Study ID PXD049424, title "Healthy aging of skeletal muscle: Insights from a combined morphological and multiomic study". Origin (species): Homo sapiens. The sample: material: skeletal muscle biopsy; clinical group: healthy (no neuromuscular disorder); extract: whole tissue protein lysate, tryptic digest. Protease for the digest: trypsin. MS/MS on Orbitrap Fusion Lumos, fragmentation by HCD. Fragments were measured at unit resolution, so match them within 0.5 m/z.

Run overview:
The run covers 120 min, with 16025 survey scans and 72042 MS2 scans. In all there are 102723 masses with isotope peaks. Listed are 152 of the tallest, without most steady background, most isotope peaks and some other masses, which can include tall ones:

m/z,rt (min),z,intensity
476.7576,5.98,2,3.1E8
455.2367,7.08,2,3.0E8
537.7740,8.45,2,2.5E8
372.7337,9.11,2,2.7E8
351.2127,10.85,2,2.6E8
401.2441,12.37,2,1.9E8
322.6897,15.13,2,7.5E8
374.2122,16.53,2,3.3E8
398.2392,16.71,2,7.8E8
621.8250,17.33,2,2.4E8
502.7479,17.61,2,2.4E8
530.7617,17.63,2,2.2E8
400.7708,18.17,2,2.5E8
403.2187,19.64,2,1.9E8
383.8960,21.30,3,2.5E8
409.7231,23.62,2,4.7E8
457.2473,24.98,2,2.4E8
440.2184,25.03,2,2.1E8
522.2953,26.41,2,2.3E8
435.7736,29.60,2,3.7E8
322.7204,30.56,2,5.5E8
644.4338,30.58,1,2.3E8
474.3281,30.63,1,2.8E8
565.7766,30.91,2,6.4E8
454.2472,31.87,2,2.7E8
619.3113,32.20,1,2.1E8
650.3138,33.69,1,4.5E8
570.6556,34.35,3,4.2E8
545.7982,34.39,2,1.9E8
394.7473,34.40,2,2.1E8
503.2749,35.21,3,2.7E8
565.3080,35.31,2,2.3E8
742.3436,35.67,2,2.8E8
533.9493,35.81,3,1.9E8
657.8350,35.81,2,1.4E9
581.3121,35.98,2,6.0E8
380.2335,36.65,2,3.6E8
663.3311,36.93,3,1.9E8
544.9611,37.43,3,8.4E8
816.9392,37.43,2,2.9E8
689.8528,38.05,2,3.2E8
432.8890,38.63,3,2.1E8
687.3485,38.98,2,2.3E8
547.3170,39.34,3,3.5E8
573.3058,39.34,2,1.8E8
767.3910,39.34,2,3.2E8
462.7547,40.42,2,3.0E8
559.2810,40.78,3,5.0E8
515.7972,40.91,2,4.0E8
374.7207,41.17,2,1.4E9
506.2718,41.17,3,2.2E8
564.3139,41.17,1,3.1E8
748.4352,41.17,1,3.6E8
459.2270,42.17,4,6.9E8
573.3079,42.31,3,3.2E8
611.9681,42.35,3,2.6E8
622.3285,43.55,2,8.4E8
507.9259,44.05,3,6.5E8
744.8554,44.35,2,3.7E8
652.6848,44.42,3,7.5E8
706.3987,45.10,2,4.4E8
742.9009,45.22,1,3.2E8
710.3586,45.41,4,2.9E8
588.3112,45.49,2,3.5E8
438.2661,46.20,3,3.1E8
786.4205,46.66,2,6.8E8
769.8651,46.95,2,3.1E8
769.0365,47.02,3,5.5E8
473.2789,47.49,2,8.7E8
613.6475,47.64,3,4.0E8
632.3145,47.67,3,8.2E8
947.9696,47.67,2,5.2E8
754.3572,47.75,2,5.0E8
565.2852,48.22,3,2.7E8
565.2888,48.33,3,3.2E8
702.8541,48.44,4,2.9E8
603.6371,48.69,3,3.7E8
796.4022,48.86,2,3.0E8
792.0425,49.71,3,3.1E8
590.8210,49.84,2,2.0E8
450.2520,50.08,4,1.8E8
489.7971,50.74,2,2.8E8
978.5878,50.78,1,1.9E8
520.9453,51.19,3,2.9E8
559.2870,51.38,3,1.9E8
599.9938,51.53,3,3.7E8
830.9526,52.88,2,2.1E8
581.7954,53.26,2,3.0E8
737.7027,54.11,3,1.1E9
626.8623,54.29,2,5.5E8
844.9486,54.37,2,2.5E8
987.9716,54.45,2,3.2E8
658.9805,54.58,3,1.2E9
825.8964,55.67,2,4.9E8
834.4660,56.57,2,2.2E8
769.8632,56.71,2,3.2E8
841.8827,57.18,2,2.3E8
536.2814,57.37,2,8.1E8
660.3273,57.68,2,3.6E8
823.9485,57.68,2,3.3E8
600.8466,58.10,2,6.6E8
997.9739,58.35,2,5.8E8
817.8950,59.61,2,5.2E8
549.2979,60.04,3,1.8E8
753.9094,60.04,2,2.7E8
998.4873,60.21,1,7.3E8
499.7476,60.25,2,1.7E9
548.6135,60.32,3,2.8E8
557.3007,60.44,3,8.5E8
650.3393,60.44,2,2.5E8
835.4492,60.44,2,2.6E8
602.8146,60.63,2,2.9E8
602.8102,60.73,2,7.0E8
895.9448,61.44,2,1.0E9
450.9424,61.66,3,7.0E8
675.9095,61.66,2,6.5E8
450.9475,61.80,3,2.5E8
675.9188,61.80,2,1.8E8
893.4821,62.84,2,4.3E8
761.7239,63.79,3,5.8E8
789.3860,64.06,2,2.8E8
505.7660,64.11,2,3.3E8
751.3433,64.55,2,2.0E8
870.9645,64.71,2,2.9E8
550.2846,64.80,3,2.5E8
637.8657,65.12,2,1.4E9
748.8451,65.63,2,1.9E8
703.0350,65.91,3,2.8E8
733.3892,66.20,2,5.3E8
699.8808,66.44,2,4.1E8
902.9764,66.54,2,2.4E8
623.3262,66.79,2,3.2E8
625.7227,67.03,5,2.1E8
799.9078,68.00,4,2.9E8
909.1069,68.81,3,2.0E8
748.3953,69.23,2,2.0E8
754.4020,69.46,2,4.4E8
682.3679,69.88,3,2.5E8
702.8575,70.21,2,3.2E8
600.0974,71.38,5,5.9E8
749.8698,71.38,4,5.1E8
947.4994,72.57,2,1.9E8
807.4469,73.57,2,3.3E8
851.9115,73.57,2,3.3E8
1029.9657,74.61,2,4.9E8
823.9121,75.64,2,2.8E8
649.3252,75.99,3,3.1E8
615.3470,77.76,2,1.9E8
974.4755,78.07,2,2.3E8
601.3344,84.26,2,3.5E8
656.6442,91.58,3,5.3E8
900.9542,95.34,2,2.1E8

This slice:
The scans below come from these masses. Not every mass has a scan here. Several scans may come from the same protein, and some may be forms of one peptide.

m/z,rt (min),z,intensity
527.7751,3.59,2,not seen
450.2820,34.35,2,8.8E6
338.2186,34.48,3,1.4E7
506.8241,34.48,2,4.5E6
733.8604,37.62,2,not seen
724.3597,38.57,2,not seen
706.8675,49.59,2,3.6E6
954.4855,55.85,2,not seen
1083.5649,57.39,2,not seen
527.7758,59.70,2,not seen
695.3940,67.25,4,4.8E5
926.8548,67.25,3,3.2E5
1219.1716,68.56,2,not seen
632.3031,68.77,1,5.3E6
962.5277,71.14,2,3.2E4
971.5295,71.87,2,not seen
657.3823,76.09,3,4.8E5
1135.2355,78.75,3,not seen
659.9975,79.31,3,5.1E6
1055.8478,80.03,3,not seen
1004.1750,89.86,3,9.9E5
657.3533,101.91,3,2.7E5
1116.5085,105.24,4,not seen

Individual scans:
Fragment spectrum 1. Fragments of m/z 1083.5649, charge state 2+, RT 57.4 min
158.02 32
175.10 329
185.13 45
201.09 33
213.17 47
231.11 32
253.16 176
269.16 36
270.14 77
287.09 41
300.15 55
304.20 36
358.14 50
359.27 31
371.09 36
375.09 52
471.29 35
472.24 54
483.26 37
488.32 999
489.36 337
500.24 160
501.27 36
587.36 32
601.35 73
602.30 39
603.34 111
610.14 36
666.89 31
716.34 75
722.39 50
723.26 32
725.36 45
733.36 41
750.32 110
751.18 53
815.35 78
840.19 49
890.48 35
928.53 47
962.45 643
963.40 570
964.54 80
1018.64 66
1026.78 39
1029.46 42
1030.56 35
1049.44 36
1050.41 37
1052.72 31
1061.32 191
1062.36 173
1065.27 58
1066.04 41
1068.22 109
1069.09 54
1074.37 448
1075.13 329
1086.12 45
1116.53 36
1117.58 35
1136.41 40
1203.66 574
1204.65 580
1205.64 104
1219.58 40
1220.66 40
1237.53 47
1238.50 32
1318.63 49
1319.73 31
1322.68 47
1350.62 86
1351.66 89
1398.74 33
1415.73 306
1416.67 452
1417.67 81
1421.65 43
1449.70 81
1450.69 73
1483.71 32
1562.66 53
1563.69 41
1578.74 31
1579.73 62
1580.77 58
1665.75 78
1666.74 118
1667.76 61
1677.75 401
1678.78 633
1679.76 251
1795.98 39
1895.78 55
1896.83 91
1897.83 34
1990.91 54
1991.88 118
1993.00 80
Marked peaks: y_1-NH3 at 158.02 | y_1 at 175.10 | b_2-NH3 at 253.16 | b_2 at 270.14 | y_2-NH3 at 287.09 | y_2 at 304.20 | y_3-NH3 at 358.14 | b_3 at 371.09 | y_3 at 375.09 | y_4-NH3 at 471.29 | a_4 at 472.24 | b_4-NH3 at 483.26 | y_4 at 488.32 | y_4 M+1 at 489.36 | b_4 at 500.24 | b_4 M+1 at 501.27 | b_5 at 587.36 | y_5 at 603.34 | y_6 at 716.34 | a_6 at 722.39 | b_6-NH3 at 733.36 | b_6 at 750.32 | b_6 M+1 at 751.18 | y_7 at 815.35 | y_8 at 928.53 | b_8 at 962.45 | b_9 at 1049.44 | parent-H2O++ at 1074.37 | y_10 at 1116.53 | b_10 at 1136.41 | y_11 at 1203.66 | b_11-H2O at 1219.58 | b_11 at 1237.53 | b_11 M+1 at 1238.50 | y_12 at 1318.63 | y_12 M+1 at 1319.73 | a_12 at 1322.68 | b_12 at 1350.62 | b_12 M+1 at 1351.66 | y_13-NH3 at 1398.74 | y_13 at 1415.73 | b_13 at 1449.70 | b_13 M+1 at 1450.69 | b_14 at 1562.66 | b_14 M+1 at 1563.69 | y_14 at 1578.74 | y_15 at 1665.75 | b_15 at 1677.75 | b_18 at 1990.91
Interpretation: IRTESYPDSSTLVIDIAER at M+1 (99%)

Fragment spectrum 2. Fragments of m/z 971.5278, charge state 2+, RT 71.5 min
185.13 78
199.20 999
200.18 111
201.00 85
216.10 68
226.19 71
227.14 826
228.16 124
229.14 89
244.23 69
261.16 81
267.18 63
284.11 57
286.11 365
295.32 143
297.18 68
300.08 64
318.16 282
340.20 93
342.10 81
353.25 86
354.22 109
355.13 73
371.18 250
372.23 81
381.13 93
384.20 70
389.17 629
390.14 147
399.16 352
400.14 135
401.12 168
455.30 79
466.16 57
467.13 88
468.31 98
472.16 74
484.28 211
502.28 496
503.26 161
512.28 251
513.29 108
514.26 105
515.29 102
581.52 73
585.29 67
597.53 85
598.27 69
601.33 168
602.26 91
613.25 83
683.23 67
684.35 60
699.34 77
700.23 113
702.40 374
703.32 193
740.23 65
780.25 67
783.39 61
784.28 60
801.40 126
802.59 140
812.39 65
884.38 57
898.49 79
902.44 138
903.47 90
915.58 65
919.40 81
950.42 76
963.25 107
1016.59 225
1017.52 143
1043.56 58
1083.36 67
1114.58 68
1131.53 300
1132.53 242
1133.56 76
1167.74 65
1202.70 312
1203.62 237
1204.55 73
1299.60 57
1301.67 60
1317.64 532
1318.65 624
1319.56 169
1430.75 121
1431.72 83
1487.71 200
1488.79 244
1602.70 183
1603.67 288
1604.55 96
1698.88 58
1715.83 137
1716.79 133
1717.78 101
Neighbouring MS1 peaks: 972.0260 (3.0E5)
Marked peaks: a_2 at 199.20 | b_2 at 227.14 | y_2-NH3 at 244.23 | y_2 at 261.16 | y_3-H2O at 300.08 | y_3 at 318.16 | b_3 at 340.20 | y_4-H2O at 371.18 | y_4-H2O M+1 at 372.23 | y_4 at 389.17 | y_4 M+1 at 390.14 | b_4 at 455.30 | a_5 or y_5-H2O at 484.28 | y_5 at 502.28 | y_5 M+1 at 503.26 | b_5 at 512.28 | b_5 M+1 at 513.29 | y_6 at 601.33 | y_7 at 702.40 | y_7 M+1 at 703.32 | y_8 at 801.40 | a_9 at 898.49 | y_9 at 902.44 | y_9 M+1 at 903.47 | y_10 at 1016.59 | y_10 M+1 at 1017.52 | y_11-NH3 at 1114.58 | y_11 at 1131.53 | y_11 M+1 at 1132.53 | y_12 at 1202.70 | y_12 M+1 at 1203.62 | y_13-H2O at 1299.60 | y_13 at 1317.64 | y_14 at 1430.75 | y_14 M+1 at 1431.72 | y_15 at 1487.71 | y_16 at 1602.70 | y_17-NH3 at 1698.88 | y_17 at 1715.83 | y_17 M+1 at 1716.79
Interpretation: IILDGLDADNTVTVIAGNK (99%)

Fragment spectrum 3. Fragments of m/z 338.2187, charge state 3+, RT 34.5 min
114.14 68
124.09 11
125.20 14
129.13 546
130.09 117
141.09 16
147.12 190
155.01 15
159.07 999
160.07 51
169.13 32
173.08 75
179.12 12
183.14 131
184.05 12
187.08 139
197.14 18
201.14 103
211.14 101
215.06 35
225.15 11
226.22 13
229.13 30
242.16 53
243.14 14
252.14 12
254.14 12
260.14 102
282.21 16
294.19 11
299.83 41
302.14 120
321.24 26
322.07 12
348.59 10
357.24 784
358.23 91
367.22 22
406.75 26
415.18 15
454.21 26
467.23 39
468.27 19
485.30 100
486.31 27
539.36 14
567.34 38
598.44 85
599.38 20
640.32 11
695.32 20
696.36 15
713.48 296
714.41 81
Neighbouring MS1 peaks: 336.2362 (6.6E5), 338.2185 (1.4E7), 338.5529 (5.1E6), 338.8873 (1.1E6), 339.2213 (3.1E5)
Marked peaks: y_1-H2O at 129.13 | y_1 at 147.12 | a_2 at 173.08 | b_2-H2O at 183.14 | b_2 at 201.14 | y_2-H2O at 242.16 | y_2 at 260.14 | y_5++ at 299.83 | y_3 at 357.24 | y_3 M+1 at 358.23 | y_7++ at 406.75 | y_4 at 485.30 | y_4 M+1 at 486.31 | y_5 at 598.44 | y_5 M+1 at 599.38 | y_6 at 713.48 | y_6 M+1 at 714.41
Interpretation: LSVDLKPLK (99%)

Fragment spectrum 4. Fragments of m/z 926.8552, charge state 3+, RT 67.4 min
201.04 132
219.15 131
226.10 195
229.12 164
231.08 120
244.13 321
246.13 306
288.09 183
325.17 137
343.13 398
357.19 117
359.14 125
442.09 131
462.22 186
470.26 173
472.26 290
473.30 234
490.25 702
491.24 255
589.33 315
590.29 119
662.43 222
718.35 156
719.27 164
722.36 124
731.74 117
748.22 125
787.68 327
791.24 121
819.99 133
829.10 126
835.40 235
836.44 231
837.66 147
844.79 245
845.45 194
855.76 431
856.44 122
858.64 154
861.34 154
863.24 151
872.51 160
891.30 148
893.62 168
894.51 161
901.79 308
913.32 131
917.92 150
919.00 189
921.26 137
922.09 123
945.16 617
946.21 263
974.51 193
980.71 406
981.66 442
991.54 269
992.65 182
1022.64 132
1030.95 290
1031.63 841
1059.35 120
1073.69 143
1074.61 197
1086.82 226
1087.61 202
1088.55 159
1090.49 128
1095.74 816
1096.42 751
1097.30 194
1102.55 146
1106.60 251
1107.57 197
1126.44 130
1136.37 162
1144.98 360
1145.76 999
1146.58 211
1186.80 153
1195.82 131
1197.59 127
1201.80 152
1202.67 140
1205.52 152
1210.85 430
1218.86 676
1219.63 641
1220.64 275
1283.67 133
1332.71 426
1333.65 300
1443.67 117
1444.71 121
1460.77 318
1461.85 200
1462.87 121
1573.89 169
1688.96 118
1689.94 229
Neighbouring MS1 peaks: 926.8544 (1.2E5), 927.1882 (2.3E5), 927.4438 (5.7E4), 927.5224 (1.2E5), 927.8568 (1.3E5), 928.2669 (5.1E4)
Marked peaks: y_2-NH3 at 229.12 | y_4++ at 244.13 | y_2 at 246.13 | b_3-H2O at 325.17 | b_3 at 343.13 | y_3 at 359.14 | a_4 at 462.22 | y_4-NH3 at 470.26 | b_4-H2O at 472.26 | b_4 at 490.25 | b_4 M+1 at 491.24 | b_5 at 589.33 | b_5 M+1 at 590.29 | b_6 at 718.35 | y_14++ at 787.68 | y_8 at 835.40 | y_15++ or b_23+++ at 845.45 | y_23+++ at 855.76 | y_16++ at 901.79 | y_17++ at 945.16 | y_9-NH3 at 974.51 | y_18++ at 980.71 | y_9 at 991.54 | y_9 M+1 at 992.65 | y_19++ at 1030.95 | b_10 at 1090.49 | y_20++ at 1095.74 | y_10 at 1106.60 | y_10 M+1 at 1107.57 | y_21++ at 1144.98 | b_11 at 1205.52 | b_22++ at 1210.85 | y_22++ at 1218.86 | y_11 at 1219.63 | y_11 M+1 at 1220.64 | y_12 at 1332.71 | y_12 M+1 at 1333.65 | y_13 at 1460.77 | y_13 M+1 at 1461.85 | y_14 at 1573.89 | y_15 at 1688.96
Interpretation: VDKFVETASIDIQIIDRPGPPQIVK (99%)

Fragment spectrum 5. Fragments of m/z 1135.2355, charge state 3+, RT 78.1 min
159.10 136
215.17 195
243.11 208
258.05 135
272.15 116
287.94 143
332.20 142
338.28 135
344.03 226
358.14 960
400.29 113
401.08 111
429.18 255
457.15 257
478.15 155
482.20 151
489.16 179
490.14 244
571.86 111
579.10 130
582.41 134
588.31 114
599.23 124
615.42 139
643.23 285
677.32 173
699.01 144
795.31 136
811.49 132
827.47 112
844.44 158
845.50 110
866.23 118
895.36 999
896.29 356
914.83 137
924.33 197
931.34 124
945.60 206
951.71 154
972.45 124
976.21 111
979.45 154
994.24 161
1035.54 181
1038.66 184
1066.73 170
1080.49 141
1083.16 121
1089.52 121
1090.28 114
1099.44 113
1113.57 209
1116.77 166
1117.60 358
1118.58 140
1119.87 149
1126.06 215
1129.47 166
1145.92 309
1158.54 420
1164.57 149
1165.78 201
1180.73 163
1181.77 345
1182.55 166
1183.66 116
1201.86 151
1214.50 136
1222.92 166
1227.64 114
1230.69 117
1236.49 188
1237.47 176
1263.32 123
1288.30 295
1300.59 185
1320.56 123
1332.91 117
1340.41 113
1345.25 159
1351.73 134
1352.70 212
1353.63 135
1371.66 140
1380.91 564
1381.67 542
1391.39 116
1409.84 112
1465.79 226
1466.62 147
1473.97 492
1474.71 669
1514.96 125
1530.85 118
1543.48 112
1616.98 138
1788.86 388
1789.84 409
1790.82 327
Marked peaks: imm W at 159.10 | a_2 at 215.17 | b_2 at 243.11 | b_3 at 358.14 | a_4 at 429.18 | b_4 at 457.15 | y_4 at 490.14 | b_5 at 643.23 | y_7 at 811.49 | y_17++ at 895.36 | y_8 at 924.33 | y_20++ at 1089.52 | b_10 at 1113.57 | parent-H2O+++ at 1129.47 | y_21++ at 1145.92 | y_11 at 1180.73 | y_22++ at 1181.77 | y_24++ or b_24-H2O++ at 1288.30 | y_13 or y_25++ at 1352.70 | y_26++ at 1380.91 | y_27++ at 1474.71
Interpretation: IEDVWGENVALTWTPPKDDGNAAITGYTIQ[+0.9840]K (65%); IEDVWGENVALTWTPPKDDGNAAITGYTIQK at M+1 (20%)
Either deamidation, or the instrument picked a heavier isotope.

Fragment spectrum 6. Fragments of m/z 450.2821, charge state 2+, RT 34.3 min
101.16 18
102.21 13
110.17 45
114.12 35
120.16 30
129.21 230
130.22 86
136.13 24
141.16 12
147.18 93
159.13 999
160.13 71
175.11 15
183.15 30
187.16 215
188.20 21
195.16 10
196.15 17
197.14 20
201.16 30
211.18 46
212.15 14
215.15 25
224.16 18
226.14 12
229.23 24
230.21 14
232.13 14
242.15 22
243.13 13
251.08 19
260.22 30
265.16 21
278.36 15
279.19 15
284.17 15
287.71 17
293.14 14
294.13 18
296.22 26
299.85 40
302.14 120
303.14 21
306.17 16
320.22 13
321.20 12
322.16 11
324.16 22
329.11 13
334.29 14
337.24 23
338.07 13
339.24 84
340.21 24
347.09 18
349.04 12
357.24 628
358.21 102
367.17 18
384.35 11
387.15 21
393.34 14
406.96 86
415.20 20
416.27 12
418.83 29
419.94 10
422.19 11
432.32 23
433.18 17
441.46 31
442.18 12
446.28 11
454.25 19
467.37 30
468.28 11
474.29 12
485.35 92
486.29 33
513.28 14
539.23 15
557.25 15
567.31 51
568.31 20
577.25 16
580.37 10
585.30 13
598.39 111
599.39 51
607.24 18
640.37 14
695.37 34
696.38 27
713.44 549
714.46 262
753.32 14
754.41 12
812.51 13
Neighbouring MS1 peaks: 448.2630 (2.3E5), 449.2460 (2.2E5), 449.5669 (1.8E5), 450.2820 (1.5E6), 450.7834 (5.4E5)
Relative to scan 3, the neutral mass is about 113.08 Da lighter. The peaks in common include scan 3's y_1, y_2, y_3, y_4, y_5, y_5++, y_6 and y_7++.
Marked peaks: y_1-H2O at 129.21 | y_1 at 147.18 | a_2 at 159.13 | b_2 at 187.16 | y_2-H2O at 242.15 | y_2 at 260.22 | y_5++ at 299.85 | b_3 at 302.14 | y_3-H2O at 339.24 | y_3 at 357.24 | y_3 M+1 at 358.21 | y_7++ at 406.96 | b_4 at 415.20 | y_4-H2O at 467.37 | y_4 at 485.35 | y_4 M+1 at 486.29 | y_5 at 598.39 | y_5 M+1 at 599.39 | y_6-H2O at 695.37 | y_6 at 713.44 | y_6 M+1 at 714.46
Interpretation: SVDLKPLK (99%)

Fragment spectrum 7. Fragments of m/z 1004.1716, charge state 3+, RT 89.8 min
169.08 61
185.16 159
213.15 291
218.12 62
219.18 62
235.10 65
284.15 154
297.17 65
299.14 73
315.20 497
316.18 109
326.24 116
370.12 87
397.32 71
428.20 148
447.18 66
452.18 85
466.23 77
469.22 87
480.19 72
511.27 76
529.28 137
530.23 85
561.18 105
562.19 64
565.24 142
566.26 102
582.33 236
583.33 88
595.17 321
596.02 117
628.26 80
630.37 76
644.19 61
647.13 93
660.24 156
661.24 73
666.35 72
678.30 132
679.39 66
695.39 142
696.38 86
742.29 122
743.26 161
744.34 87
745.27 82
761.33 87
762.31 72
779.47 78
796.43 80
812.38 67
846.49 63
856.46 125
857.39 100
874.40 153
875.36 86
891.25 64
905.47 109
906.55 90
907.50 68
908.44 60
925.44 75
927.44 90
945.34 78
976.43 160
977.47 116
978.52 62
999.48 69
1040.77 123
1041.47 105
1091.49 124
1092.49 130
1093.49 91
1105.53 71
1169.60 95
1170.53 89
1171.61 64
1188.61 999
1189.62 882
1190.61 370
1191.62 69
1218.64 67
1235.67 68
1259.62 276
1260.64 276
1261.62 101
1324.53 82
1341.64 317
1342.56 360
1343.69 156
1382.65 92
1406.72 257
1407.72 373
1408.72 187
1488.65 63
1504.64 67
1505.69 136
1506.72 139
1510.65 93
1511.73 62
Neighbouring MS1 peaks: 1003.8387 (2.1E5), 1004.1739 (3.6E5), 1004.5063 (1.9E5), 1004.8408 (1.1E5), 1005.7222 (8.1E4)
Marked peaks: a_2 at 185.16 | b_2 at 213.15 | y_2 at 218.12 | y_3-H2O at 297.17 | y_3 at 315.20 | b_3 at 326.24 | b_4 at 397.32 | y_4 at 428.20 | y_5 at 529.28 | b_6-NH3 at 565.24 | b_6 at 582.33 | b_6 M+1 at 583.33 | y_11++ at 595.17 | y_6 at 628.26 | y_12++ at 630.37 | b_7 at 695.39 | y_7 at 742.29 | b_8-NH3 at 779.47 | b_8 at 796.43 | y_8 at 905.47 | b_9 at 925.44 | y_9 or y_18-H2O++ at 976.43 | y_10 at 1091.49 | b_11 at 1169.60 | b_11 M+1 at 1170.53 | y_11 at 1188.61 | y_11 M+1 at 1189.62 | y_12 at 1259.62 | b_13-NH3 at 1324.53 | b_13 at 1341.64 | y_25++ at 1342.56 | y_13 at 1406.72 | b_14 at 1504.64 | y_14 at 1505.69 | y_14 M+1 at 1506.72
Interpretation: LVIANALTEDEGDYVFAPDAYNVTLPAK at M+1 (45%); LVIANALTEDEGDYVFAPDAYN[+0.9840]VTLPAK (35%)
Either deamidation, or the instrument picked a heavier isotope.

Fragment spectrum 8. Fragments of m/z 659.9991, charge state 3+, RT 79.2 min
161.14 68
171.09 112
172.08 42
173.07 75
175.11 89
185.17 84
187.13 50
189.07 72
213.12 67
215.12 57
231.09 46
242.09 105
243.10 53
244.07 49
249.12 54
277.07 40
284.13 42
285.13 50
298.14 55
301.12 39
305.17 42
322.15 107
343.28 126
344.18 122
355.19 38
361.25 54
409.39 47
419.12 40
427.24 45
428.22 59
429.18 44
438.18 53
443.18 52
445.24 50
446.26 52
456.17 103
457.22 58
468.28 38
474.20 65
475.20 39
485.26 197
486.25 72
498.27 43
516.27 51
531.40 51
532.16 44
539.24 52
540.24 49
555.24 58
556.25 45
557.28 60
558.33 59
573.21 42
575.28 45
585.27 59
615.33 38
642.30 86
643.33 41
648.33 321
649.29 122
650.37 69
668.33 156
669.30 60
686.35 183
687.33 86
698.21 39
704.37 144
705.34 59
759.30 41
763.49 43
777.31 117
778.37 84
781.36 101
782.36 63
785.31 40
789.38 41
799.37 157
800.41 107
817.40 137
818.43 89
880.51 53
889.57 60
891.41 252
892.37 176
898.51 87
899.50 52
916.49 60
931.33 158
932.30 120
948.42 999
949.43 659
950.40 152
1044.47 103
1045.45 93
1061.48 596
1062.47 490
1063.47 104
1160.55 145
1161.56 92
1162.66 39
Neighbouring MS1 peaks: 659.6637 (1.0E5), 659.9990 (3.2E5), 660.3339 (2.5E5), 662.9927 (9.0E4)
Marked peaks: a_2 at 161.14 | b_2-H2O at 171.09 | y_1 at 175.11 | b_2 at 189.07 | b_3-H2O at 242.09 | y_2-NH3 at 305.17 | y_2 at 322.15 | b_4 at 361.25 | b_5-H2O at 456.17 | b_5 at 474.20 | y_3 at 485.26 | y_3 M+1 at 486.25 | b_6-H2O at 557.28 | b_6 at 575.28 | y_4 at 648.33 | y_4 M+1 at 649.29 | b_7-H2O at 686.35 | b_7-H2O M+1 at 687.33 | b_7 at 704.37 | b_7 M+1 at 705.34 | y_5-H2O at 759.30 | y_5 at 777.31 | b_8-H2O at 799.37 | b_8 at 817.40 | b_8 M+1 at 818.43 | y_6 at 892.37 | b_9-H2O at 898.51 | b_9-H2O M+1 at 899.50 | b_9 at 916.49 | y_7-H2O at 931.33 | y_7-H2O M+1 at 932.30 | y_7 at 949.43 | y_7 M+1 at 950.40 | y_8-H2O at 1044.47
Interpretation: TSATITELVIGN[+0.9840]EYYFR (90%)

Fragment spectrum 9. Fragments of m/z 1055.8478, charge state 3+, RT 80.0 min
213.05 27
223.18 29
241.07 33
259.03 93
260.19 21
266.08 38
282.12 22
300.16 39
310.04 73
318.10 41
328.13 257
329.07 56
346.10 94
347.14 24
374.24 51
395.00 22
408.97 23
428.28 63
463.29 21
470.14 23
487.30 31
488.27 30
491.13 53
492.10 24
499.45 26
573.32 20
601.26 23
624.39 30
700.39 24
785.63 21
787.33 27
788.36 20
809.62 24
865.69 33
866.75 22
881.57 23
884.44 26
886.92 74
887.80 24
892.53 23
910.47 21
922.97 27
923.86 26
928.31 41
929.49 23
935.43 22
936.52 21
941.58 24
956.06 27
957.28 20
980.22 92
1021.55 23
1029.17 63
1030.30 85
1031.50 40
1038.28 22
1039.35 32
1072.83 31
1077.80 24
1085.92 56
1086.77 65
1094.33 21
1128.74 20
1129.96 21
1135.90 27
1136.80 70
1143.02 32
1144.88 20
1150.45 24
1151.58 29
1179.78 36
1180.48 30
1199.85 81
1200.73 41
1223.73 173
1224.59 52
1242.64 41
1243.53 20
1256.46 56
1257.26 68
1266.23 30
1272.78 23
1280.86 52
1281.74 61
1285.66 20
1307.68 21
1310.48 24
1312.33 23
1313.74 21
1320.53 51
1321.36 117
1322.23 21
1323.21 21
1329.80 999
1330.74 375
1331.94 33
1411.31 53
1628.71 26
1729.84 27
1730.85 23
Marked peaks: b_2-H2O at 241.07 | b_2 at 259.03 | a_3 at 318.10 | b_3-H2O at 328.13 | b_3 at 346.10 | y_3 at 374.24 | y_4 at 487.30 | b_4-H2O at 491.13 | y_5 at 624.39 | y_6 at 787.33 | y_16++ at 922.97 | y_18++ at 1029.17 | y_9 at 1030.30 | y_21++ at 1179.78 | y_11-H2O at 1242.64 | y_11-H2O M+1 at 1243.53 | b_12 at 1321.36 | b_12 M+1 at 1322.23 | y_15 at 1729.84 | y_15 M+1 at 1730.85
Interpretation: [+27.9949]-TESYPDSSTLVIDIAERDDSGVYHINLK (85%)

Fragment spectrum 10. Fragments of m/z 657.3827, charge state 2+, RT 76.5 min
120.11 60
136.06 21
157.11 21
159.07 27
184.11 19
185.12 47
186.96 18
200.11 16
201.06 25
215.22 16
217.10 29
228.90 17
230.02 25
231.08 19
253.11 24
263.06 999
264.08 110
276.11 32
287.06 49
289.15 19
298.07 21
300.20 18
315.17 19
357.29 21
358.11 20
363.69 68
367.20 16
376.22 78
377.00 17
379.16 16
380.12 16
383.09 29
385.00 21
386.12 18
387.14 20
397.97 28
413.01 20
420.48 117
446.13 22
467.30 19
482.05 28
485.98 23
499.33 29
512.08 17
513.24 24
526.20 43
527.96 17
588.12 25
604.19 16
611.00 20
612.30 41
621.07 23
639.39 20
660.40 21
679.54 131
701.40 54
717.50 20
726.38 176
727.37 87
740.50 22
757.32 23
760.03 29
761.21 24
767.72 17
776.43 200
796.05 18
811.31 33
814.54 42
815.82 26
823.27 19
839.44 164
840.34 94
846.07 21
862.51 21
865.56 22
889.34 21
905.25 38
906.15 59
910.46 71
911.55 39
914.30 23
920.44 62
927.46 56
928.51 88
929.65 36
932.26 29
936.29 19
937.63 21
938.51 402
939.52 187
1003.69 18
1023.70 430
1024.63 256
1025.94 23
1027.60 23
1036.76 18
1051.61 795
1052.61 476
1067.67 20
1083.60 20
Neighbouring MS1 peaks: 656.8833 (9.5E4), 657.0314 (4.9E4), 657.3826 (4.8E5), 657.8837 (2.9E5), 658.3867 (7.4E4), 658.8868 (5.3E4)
Marked peaks: imm F at 120.11 | y_2 at 263.06 | y_3 at 376.22 | b_8++ at 420.48 | b_5 at 513.24 | b_6 at 612.30 | b_7 at 726.38 | b_7 M+1 at 727.37 | b_8 at 839.44 | b_8 M+1 at 840.34 | b_9-H2O at 920.44 | b_9 at 938.51 | b_9 M+1 at 939.52 | b_10 at 1051.61 | b_10 M+1 at 1052.61
Interpretation: RVGEAVNLVIPF (98%)

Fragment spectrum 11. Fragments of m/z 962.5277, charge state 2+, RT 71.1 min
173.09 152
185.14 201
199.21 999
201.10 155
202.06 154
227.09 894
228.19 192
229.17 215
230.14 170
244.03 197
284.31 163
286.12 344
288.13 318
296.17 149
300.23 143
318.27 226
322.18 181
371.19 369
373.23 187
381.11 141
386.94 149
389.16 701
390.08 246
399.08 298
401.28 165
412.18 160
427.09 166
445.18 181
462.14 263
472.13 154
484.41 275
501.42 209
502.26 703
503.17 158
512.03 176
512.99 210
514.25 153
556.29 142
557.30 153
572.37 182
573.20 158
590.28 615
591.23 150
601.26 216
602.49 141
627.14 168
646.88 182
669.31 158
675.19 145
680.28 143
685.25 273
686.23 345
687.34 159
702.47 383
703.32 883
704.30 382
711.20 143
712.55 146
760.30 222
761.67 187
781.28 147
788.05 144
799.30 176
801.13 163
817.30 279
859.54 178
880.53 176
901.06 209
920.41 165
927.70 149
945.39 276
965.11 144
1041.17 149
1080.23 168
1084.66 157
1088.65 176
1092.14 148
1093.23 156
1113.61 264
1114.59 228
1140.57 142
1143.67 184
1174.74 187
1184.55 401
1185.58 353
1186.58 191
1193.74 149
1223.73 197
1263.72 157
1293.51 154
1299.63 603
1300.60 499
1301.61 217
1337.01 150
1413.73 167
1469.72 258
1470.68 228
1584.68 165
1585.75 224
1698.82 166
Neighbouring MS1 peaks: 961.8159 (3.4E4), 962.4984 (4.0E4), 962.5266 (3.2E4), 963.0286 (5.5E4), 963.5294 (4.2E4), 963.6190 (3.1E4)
Against scan 2, this peptide measures about 18.00 Da lighter. Shared peaks include that scan's b_2, y_3, y_4, y_5, y_6 and y_7. Shifted by that mass: scan 2's y_11 to 1113.61, y_12 to 1184.55, y_13 to 1299.63, y_15 to 1469.72, y_16 to 1584.68.
Marked peaks: a_2 at 199.21 | b_2 at 227.09 | y_3-H2O at 300.23 | y_3 at 318.27 | b_3-H2O at 322.18 | y_4-H2O at 371.19 | y_4 at 389.16 | y_4 M+1 at 390.08 | y_5 at 502.26 | y_5 M+1 at 503.17 | y_11++ at 557.30 | y_6 at 601.26 | y_7 at 702.47 | y_11 at 1113.61 | y_11 M+1 at 1114.59 | y_12 at 1184.55 | y_12 M+1 at 1185.58 | y_13 at 1299.63 | y_13 M+1 at 1300.60 | y_15 at 1469.72 | y_15 M+1 at 1470.68 | y_16 at 1584.68
Interpretation: IILDGLDAD[-18.0106]NTVTVIAGNK (55%); IILDGLDADNT[-18.0106]VTVIAGNK (25%); IILDGLD[-18.0106]ADNTVTVIAGNK (10%)
The fragments leave the site open.

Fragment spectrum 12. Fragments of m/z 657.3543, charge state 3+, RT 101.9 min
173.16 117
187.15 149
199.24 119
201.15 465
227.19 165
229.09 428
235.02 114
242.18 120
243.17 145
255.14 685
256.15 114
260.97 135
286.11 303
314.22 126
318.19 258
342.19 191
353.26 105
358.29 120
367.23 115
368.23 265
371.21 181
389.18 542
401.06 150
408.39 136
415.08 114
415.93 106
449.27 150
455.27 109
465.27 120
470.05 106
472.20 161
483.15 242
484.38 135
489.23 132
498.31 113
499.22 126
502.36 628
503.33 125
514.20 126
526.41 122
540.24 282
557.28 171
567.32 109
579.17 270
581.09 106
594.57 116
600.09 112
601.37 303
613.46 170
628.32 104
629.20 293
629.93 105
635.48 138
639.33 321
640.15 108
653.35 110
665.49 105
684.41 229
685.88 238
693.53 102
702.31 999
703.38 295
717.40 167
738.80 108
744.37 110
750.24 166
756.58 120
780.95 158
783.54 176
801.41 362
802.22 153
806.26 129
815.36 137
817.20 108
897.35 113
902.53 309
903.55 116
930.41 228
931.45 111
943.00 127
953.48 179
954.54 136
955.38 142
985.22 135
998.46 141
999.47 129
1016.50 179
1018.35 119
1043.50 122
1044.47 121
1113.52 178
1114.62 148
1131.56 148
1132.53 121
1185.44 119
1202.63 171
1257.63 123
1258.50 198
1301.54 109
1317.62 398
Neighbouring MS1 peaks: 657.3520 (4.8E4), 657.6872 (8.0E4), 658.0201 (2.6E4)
Relative to scan 2, this peptide measures about 28.00 Da heavier. Shared peaks include scan 2's y_6, y_7, y_8, y_9, y_10, y_11, y_12 and y_13. Moved by the same mass: that scan's b_2 to 255.14, b_3 to 368.23, b_5 to 540.24.
Marked peaks: a_2 at 227.19 | b_2 at 255.14 | y_3 at 318.19 | b_3 at 368.23 | y_4-H2O at 371.21 | y_4 at 389.18 | a_4 at 455.27 | b_4-H2O at 465.27 | y_5 at 502.36 | y_5 M+1 at 503.33 | b_5 at 540.24 | y_6 at 601.37 | b_6 at 653.35 | y_7-H2O at 684.41 | y_7 at 702.31 | y_7 M+1 at 703.38 | y_15++ at 744.37 | y_8 at 801.41 | y_8 M+1 at 802.22 | y_9 at 902.53 | y_9 M+1 at 903.55 | y_10 at 1016.50 | y_11 at 1131.56 | y_11 M+1 at 1132.53 | y_12 at 1202.63 | y_13 at 1317.62
Interpretation: [+27.9949]-IILDGLDADNTVTVIAGNK (85%)

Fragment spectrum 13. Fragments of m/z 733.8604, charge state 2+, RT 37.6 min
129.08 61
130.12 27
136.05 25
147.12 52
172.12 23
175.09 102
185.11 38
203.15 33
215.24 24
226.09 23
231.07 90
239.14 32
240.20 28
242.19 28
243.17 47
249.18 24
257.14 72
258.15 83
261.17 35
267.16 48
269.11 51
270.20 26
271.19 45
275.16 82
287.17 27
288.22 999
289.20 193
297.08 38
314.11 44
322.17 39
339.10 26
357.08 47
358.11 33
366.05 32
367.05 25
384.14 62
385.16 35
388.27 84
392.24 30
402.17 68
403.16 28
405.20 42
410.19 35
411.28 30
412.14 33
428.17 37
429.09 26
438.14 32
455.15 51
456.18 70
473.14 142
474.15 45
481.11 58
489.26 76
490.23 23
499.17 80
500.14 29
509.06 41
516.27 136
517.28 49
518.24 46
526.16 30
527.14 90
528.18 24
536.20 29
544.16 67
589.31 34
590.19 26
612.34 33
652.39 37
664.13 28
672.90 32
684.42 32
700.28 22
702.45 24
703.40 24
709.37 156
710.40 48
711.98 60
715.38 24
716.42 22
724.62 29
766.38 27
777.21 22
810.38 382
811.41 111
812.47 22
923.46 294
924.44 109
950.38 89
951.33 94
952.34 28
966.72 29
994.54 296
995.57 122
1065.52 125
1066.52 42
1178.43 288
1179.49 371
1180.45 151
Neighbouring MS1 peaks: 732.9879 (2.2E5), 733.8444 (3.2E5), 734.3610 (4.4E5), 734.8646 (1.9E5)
Marked peaks: y_1-H2O at 129.08 | imm Y at 136.05 | y_1 at 147.12 | a_2 at 203.15 | b_2 at 231.07 | y_2-H2O at 257.14 | y_2-NH3 at 258.15 | y_2 at 275.16 | b_3 at 288.22 | b_4-H2O at 384.14 | y_3 at 388.27 | b_4 at 402.17 | b_5-H2O at 455.15 | b_5-NH3 at 456.18 | b_5 at 473.14 | b_5 M+1 at 474.15 | y_4 at 489.26 | y_4 M+1 at 490.23 | a_6 at 516.27 | b_6-H2O at 526.16 | b_6-NH3 at 527.14 | b_6-NH3 M+1 at 528.18 | b_6 at 544.16 | y_5 at 652.39 | y_6 at 709.37 | y_6 M+1 at 710.40 | y_7 at 810.38 | y_7 M+1 at 811.41 | y_8 at 923.46 | y_8 M+1 at 924.44 | a_10 at 950.38 | y_9 at 994.54 | y_9 M+1 at 995.57 | y_10 at 1065.52 | y_10 M+1 at 1066.52 | y_11 at 1179.49 | y_11 M+1 at 1180.45
Interpretation: DDGNAAITGYTIQK (99%)

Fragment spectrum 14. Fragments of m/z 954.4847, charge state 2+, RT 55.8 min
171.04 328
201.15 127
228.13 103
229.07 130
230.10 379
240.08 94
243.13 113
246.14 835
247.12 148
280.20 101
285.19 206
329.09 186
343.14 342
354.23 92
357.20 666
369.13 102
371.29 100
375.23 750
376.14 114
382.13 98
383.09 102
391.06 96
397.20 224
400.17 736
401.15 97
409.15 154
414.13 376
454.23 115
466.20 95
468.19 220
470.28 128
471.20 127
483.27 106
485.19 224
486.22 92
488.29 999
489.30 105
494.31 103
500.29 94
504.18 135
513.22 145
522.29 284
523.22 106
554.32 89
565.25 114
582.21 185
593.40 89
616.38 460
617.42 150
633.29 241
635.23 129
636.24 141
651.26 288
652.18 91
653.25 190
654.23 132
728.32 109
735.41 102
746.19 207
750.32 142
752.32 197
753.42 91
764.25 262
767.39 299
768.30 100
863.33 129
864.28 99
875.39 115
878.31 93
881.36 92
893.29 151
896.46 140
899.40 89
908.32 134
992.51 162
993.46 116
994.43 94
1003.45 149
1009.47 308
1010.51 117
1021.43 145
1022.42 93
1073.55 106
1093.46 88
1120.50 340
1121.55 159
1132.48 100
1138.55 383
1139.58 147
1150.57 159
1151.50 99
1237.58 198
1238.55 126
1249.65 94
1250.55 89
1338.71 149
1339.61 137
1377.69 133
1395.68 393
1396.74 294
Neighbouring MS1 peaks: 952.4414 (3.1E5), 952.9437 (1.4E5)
Marked peaks: b_2 at 171.04 | y_2-H2O at 228.13 | y_2 at 246.14 | b_3 at 285.19 | y_3-H2O at 357.20 | y_3 at 375.23 | y_3 M+1 at 376.14 | b_4-H2O at 382.13 | b_4-NH3 at 383.09 | b_4 at 400.17 | b_4 M+1 at 401.15 | y_4-H2O at 470.28 | a_5 at 485.19 | y_4 at 488.29 | y_4 M+1 at 489.30 | b_5 at 513.22 | y_5 at 616.38 | y_5 M+1 at 617.42 | b_7-H2O at 653.25 | y_6-NH3 at 750.32 | b_8-H2O at 752.32 | b_8-H2O M+1 at 753.42 | y_6 at 767.39 | y_6 M+1 at 768.30 | y_7 at 896.46 | b_9 at 899.40 | y_8-NH3 at 992.51 | y_8-NH3 M+1 at 993.46 | y_8 at 1009.47 | y_8 M+1 at 1010.51 | y_9 at 1138.55 | y_9 M+1 at 1139.58 | y_10 at 1237.58 | y_10 M+1 at 1238.55 | y_11 at 1338.71 | y_11 M+1 at 1339.61 | y_12-H2O at 1377.69 | y_12 at 1395.68 | y_12 M+1 at 1396.74
Interpretation: AVNDLGTVEIEC[+47.9847]KLEVK (90%)

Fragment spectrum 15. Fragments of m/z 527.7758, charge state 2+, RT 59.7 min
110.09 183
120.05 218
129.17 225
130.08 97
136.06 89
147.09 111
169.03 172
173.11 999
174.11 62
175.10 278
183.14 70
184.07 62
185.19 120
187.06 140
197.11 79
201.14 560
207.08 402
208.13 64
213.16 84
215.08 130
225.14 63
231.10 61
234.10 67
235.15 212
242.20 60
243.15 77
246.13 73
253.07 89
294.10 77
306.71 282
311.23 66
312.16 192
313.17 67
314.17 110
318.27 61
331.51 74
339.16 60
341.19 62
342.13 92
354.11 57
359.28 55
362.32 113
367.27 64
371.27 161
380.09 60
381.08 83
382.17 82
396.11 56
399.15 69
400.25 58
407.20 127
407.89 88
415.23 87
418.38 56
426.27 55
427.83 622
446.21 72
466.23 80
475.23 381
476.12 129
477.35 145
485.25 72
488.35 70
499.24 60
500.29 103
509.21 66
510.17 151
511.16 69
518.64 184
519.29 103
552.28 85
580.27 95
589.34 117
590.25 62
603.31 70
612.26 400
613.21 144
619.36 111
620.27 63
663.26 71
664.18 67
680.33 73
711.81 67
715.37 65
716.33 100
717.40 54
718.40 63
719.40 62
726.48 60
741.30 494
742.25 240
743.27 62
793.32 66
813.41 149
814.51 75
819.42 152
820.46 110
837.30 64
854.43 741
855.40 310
Marked peaks: imm H at 110.09 | imm Y at 136.06 | a_2 at 173.11 | y_1 at 175.10 | b_2-H2O at 183.14 | b_2 at 201.14 | y_4++ at 306.71 | y_2 at 312.16 | b_3 at 314.17 | y_5++ at 371.27 | a_4 at 415.23 | y_6++ at 427.83 | y_3 at 475.23 | y_3 M+1 at 476.12 | y_7++ at 477.35 | parent-H2O++ at 518.64 | a_5 at 552.28 | b_5 at 580.27 | y_4 at 612.26 | y_4 M+1 at 613.21 | a_6 at 715.37 | y_5 at 741.30 | y_5 M+1 at 742.25 | y_6 at 854.43 | y_6 M+1 at 855.40
Interpretation: TVIEHYHR (99%)

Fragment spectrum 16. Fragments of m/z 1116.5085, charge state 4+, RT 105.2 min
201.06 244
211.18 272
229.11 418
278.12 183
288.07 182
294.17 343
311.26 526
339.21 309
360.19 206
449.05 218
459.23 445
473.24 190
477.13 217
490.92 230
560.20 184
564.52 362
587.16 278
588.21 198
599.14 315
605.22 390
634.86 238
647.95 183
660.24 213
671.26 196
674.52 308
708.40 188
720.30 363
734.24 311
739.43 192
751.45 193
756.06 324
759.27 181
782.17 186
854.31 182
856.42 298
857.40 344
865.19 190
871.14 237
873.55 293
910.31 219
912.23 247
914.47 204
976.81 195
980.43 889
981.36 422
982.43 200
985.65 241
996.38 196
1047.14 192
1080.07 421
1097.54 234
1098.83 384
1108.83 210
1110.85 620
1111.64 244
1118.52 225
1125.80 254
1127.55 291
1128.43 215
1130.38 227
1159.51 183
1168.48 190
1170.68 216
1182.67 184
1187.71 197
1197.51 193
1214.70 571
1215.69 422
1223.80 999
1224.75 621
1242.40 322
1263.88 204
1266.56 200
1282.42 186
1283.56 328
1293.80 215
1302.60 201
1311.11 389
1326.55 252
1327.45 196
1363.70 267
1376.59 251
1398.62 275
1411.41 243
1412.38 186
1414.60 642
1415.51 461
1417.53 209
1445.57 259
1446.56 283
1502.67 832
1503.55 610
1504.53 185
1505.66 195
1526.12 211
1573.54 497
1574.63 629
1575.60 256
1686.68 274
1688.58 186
Marked peaks: b_3-NH3 at 294.17 | b_3 at 311.26 | b_8 at 980.43 | b_8 M+1 at 981.36 | y_6 at 996.38 | y_7 at 1097.54 | b_9 at 1127.55 | b_9 M+1 at 1128.43 | y_8 at 1168.48 | b_10-NH3 at 1197.51 | b_11-NH3 at 1326.55 | b_11-NH3 M+1 at 1327.45 | y_23++ at 1411.41 | b_12 at 1414.60 | b_12 M+1 at 1415.51 | y_10 at 1445.57 | y_10 M+1 at 1446.56 | y_11 at 1502.67 | y_11 M+1 at 1503.55 | y_12 at 1573.54 | y_13 at 1686.68
Interpretation: NPVYEDFDFSEAPMFTQPLVNTYAIAGYNATLNC[+305.0682]SVR (35%)

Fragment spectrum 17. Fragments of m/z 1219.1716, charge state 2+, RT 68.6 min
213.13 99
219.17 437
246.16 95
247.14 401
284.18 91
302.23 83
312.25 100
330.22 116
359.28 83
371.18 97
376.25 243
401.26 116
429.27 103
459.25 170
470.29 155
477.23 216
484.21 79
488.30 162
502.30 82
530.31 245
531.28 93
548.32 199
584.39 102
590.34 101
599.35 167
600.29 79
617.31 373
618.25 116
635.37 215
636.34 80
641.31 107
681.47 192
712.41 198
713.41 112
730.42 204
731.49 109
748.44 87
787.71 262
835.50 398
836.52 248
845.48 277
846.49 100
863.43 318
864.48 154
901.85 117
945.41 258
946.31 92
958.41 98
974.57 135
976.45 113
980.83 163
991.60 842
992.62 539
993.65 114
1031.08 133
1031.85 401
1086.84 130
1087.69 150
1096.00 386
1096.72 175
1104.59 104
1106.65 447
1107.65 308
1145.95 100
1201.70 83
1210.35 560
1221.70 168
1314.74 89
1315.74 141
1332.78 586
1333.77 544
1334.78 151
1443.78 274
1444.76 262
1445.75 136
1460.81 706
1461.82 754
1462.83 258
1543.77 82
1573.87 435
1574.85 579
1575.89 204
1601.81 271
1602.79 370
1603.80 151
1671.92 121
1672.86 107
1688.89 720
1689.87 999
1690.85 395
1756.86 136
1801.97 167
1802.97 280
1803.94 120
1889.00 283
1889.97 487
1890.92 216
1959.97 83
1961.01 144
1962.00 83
Compared with scan 4, the neutral mass is about 341.22 Da lighter. Shared peaks include that scan's y_2, y_3, y_8, y_9, y_10, y_12 and y_20++.
Marked peaks: a_2 at 219.17 | y_2 at 246.16 | b_2 at 247.14 | y_3 at 359.28 | b_3 at 376.25 | b_4-H2O at 459.25 | y_4-NH3 at 470.29 | b_4 at 477.23 | b_5-H2O at 530.31 | b_5-H2O M+1 at 531.28 | b_5 at 548.32 | y_5 at 584.39 | b_6-H2O at 617.31 | b_6-H2O M+1 at 618.25 | b_6 at 635.37 | b_6 M+1 at 636.34 | y_6 at 681.47 | b_7-H2O at 730.42 | b_7-H2O M+1 at 731.49 | b_7 at 748.44 | y_8 at 835.50 | y_8 M+1 at 836.52 | b_8-H2O or y_15++ at 845.48 | b_8 at 863.43 | b_8 M+1 at 864.48 | b_9-H2O at 958.41 | y_9-NH3 at 974.57 | b_9 at 976.45 | y_9 at 991.60 | y_9 M+1 at 992.62 | y_19++ at 1031.85 | y_20++ at 1096.00 | y_10 at 1106.65 | y_10 M+1 at 1107.65 | y_11-H2O at 1201.70 | parent-H2O++ at 1210.35 | y_12-H2O or b_12-NH3 at 1314.74 | y_12-NH3 at 1315.74 | y_12 at 1332.78 | y_12 M+1 at 1333.77 | y_13-H2O at 1443.78 | y_13 at 1461.82 | y_13 M+1 at 1462.83 | y_14 at 1574.85 | y_14 M+1 at 1575.89 | b_14 at 1602.79 | b_14 M+1 at 1603.80 | y_15-H2O or a_15 at 1671.92 | y_15 at 1689.87 | y_15 M+1 at 1690.85 | b_16 at 1756.86 | y_16 at 1802.97 | y_16 M+1 at 1803.94 | y_17 at 1889.97 | y_17 M+1 at 1890.92 | y_18 at 1961.01 | y_18 M+1 at 1962.00
Interpretation: FVETASIDIQ[+0.9840]IIDRPGPPQIVK (80%)

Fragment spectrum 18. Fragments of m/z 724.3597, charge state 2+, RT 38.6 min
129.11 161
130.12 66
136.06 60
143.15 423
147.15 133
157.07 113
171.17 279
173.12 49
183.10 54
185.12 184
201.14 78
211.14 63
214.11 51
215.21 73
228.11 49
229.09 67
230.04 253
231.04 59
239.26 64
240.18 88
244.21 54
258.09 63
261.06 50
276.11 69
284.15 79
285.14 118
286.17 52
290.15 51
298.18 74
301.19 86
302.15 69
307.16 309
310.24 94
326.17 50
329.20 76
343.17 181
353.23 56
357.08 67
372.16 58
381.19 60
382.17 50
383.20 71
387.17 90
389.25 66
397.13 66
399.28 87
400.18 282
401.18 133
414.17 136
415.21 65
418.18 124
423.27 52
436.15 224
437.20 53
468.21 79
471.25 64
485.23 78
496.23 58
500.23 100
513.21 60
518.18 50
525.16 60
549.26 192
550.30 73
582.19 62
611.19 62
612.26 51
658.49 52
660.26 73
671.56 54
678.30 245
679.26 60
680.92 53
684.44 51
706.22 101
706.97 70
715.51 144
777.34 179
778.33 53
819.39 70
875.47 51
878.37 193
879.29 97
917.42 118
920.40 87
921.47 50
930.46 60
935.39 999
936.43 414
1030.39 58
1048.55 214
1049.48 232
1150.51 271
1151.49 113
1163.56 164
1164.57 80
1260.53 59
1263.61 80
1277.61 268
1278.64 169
Against scan 14, the neutral mass is about 460.25 Da lighter. The peaks in common include that scan's b_2, b_3, b_4 and b_5. Shifted by that mass: scan 14's y_6 to 307.16 (y_2 here), y_7 to 436.15 (y_3 here), y_8 to 549.26 (y_4 here), y_9 to 678.30 (y_5 here), y_10 to 777.34 (y_6 here).
Marked peaks: y_1-H2O at 129.11 | a_2 at 143.15 | y_1 at 147.15 | b_2 at 171.17 | b_3 at 285.14 | y_2-NH3 at 290.15 | y_2 at 307.16 | a_4 at 372.16 | b_4-NH3 at 383.20 | y_6++ at 389.25 | b_4 at 400.18 | y_3-H2O at 418.18 | y_3 at 436.15 | y_3 M+1 at 437.20 | y_8++ at 468.21 | a_5 at 485.23 | b_5-NH3 at 496.23 | b_5 at 513.21 | y_4 at 549.26 | y_4 M+1 at 550.30 | y_5-H2O at 660.26 | y_5 at 678.30 | y_5 M+1 at 679.26 | parent-H2O++ at 715.51 | y_6 at 777.34 | y_6 M+1 at 778.33 | y_7 at 878.37 | y_7 M+1 at 879.29 | y_8-H2O at 917.42 | y_8 at 935.39 | y_8 M+1 at 936.43 | y_9 at 1048.55 | y_10 at 1163.56 | y_10 M+1 at 1164.57 | y_11-NH3 at 1260.53 | y_11 at 1277.61 | y_11 M+1 at 1278.64
Interpretation: AVNDLGTVEIEC[+57.0215]K (99%)

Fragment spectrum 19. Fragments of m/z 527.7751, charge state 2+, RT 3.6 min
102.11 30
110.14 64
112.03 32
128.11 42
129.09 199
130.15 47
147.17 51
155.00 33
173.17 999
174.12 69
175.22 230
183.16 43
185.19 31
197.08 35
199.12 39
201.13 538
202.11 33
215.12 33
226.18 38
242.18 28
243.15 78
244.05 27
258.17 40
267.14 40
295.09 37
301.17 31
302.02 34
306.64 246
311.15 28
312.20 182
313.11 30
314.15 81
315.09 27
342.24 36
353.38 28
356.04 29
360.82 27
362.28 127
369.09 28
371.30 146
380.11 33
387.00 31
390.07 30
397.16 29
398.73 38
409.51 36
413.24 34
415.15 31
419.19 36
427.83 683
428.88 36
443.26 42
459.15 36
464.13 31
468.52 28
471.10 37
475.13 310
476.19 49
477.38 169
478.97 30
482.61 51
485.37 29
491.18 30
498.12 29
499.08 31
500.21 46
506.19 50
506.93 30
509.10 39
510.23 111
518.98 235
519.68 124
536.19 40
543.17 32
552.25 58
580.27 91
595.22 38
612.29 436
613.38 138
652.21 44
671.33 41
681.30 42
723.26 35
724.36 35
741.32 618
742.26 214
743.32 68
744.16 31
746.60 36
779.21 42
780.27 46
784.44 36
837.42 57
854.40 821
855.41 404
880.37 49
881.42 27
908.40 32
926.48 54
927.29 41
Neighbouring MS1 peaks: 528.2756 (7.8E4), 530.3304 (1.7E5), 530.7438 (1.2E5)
Same precursor as scan 15, but 56 min earlier. Recurring here: that scan's y_3, y_4, y_4++, y_5, y_5++, y_6, y_6++ and y_7++.
Marked peaks: imm H at 110.14 | a_2 at 173.17 | y_1 at 175.22 | b_2-H2O at 183.16 | b_2 at 201.13 | y_2-NH3 at 295.09 | y_4++ at 306.64 | y_2 at 312.20 | b_3 at 314.15 | y_5-H2O++ at 362.28 | y_5++ at 371.30 | y_6++ at 427.83 | b_4 at 443.26 | y_3 at 475.13 | y_3 M+1 at 476.19 | y_7++ at 477.38 | parent-H2O++ at 518.98 | b_5 at 580.27 | y_4-NH3 at 595.22 | y_4 at 612.29 | y_4 M+1 at 613.38 | y_5-H2O at 723.26 | y_5 at 741.32 | y_5 M+1 at 742.26 | y_6-NH3 at 837.42 | y_6 at 854.40 | y_6 M+1 at 855.41 | b_7 at 880.37 | b_7 M+1 at 881.42
Interpretation: TVIEHYHR (99%)

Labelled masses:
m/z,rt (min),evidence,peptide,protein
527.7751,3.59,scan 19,TVIEHYHR,MYBPC1 (or a close relative)
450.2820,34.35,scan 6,SVDLKPLK,MYBPC1
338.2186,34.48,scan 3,LSVDLKPLK,MYBPC1
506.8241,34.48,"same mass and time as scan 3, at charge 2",LSVDLKPLK,MYBPC1
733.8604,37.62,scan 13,DDGNAAITGYTIQK,MYBPC1
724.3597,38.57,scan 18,AVNDLGTVEIEC[+57.0215]K,MYBPC1
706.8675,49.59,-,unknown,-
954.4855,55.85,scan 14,AVNDLGTVEIEC[+47.9847]KLEVK,MYBPC1
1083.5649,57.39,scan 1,IRTESYPDSSTLVIDIAER at M+1,MYBPC1
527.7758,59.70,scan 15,TVIEHYHR,MYBPC1 (or a close relative)
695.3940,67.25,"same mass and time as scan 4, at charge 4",VDKFVETASIDIQIIDRPGPPQIVK,MYBPC1
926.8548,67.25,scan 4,VDKFVETASIDIQIIDRPGPPQIVK,MYBPC1
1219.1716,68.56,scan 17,FVETASIDIQ[+0.9840]IIDRPGPPQIVK (uncertain),"MYBPC1, if the peptide is right"
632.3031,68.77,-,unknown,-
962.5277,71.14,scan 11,IILDGLDAD[-18.0106]NTVTVIAGNK (site uncertain),MYBPC1
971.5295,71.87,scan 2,IILDGLDADNTVTVIAGNK,MYBPC1
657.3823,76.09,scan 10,RVGEAVNLVIPF,MYBPC1
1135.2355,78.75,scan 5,IEDVWGENVALTWTPPKDDGNAAITGYTIQ[+0.9840]K (uncertain),MYBPC1
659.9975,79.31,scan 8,TSATITELVIGN[+0.9840]EYYFR,MYBPC1
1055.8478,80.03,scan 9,[+27.9949]-TESYPDSSTLVIDIAERDDSGVYHINLK,MYBPC1
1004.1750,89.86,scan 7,LVIANALTEDEGDYVFAPDAYNVTLPAK at M+1 (only a guess),"MYBPC1, if the peptide is right"
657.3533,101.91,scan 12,[+27.9949]-IILDGLDADNTVTVIAGNK,MYBPC1
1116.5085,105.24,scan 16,NPVYEDFDFSEAPMFTQPLVNTYAIAGYNATLNC[+305.0682]SVR (only a guess),"MYBPC1, if the peptide is right"

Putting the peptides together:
- Scans 1, 2, 3, 4, 5, 6, 8, 9, 10, 11, 12, 13, 14, 15, 18 and 19: 13 peptides of Myosin-binding protein C, slow-type (MYBPC1, Q00872). These scans cover residues 426-434, 524-542, 573-602, 852-863, 915-970, 980-1004 and 1121-1137 of its 1141 residues. 1 of the peptides could also come from a close relative. Scans 7, 16 and 17 may belong here too.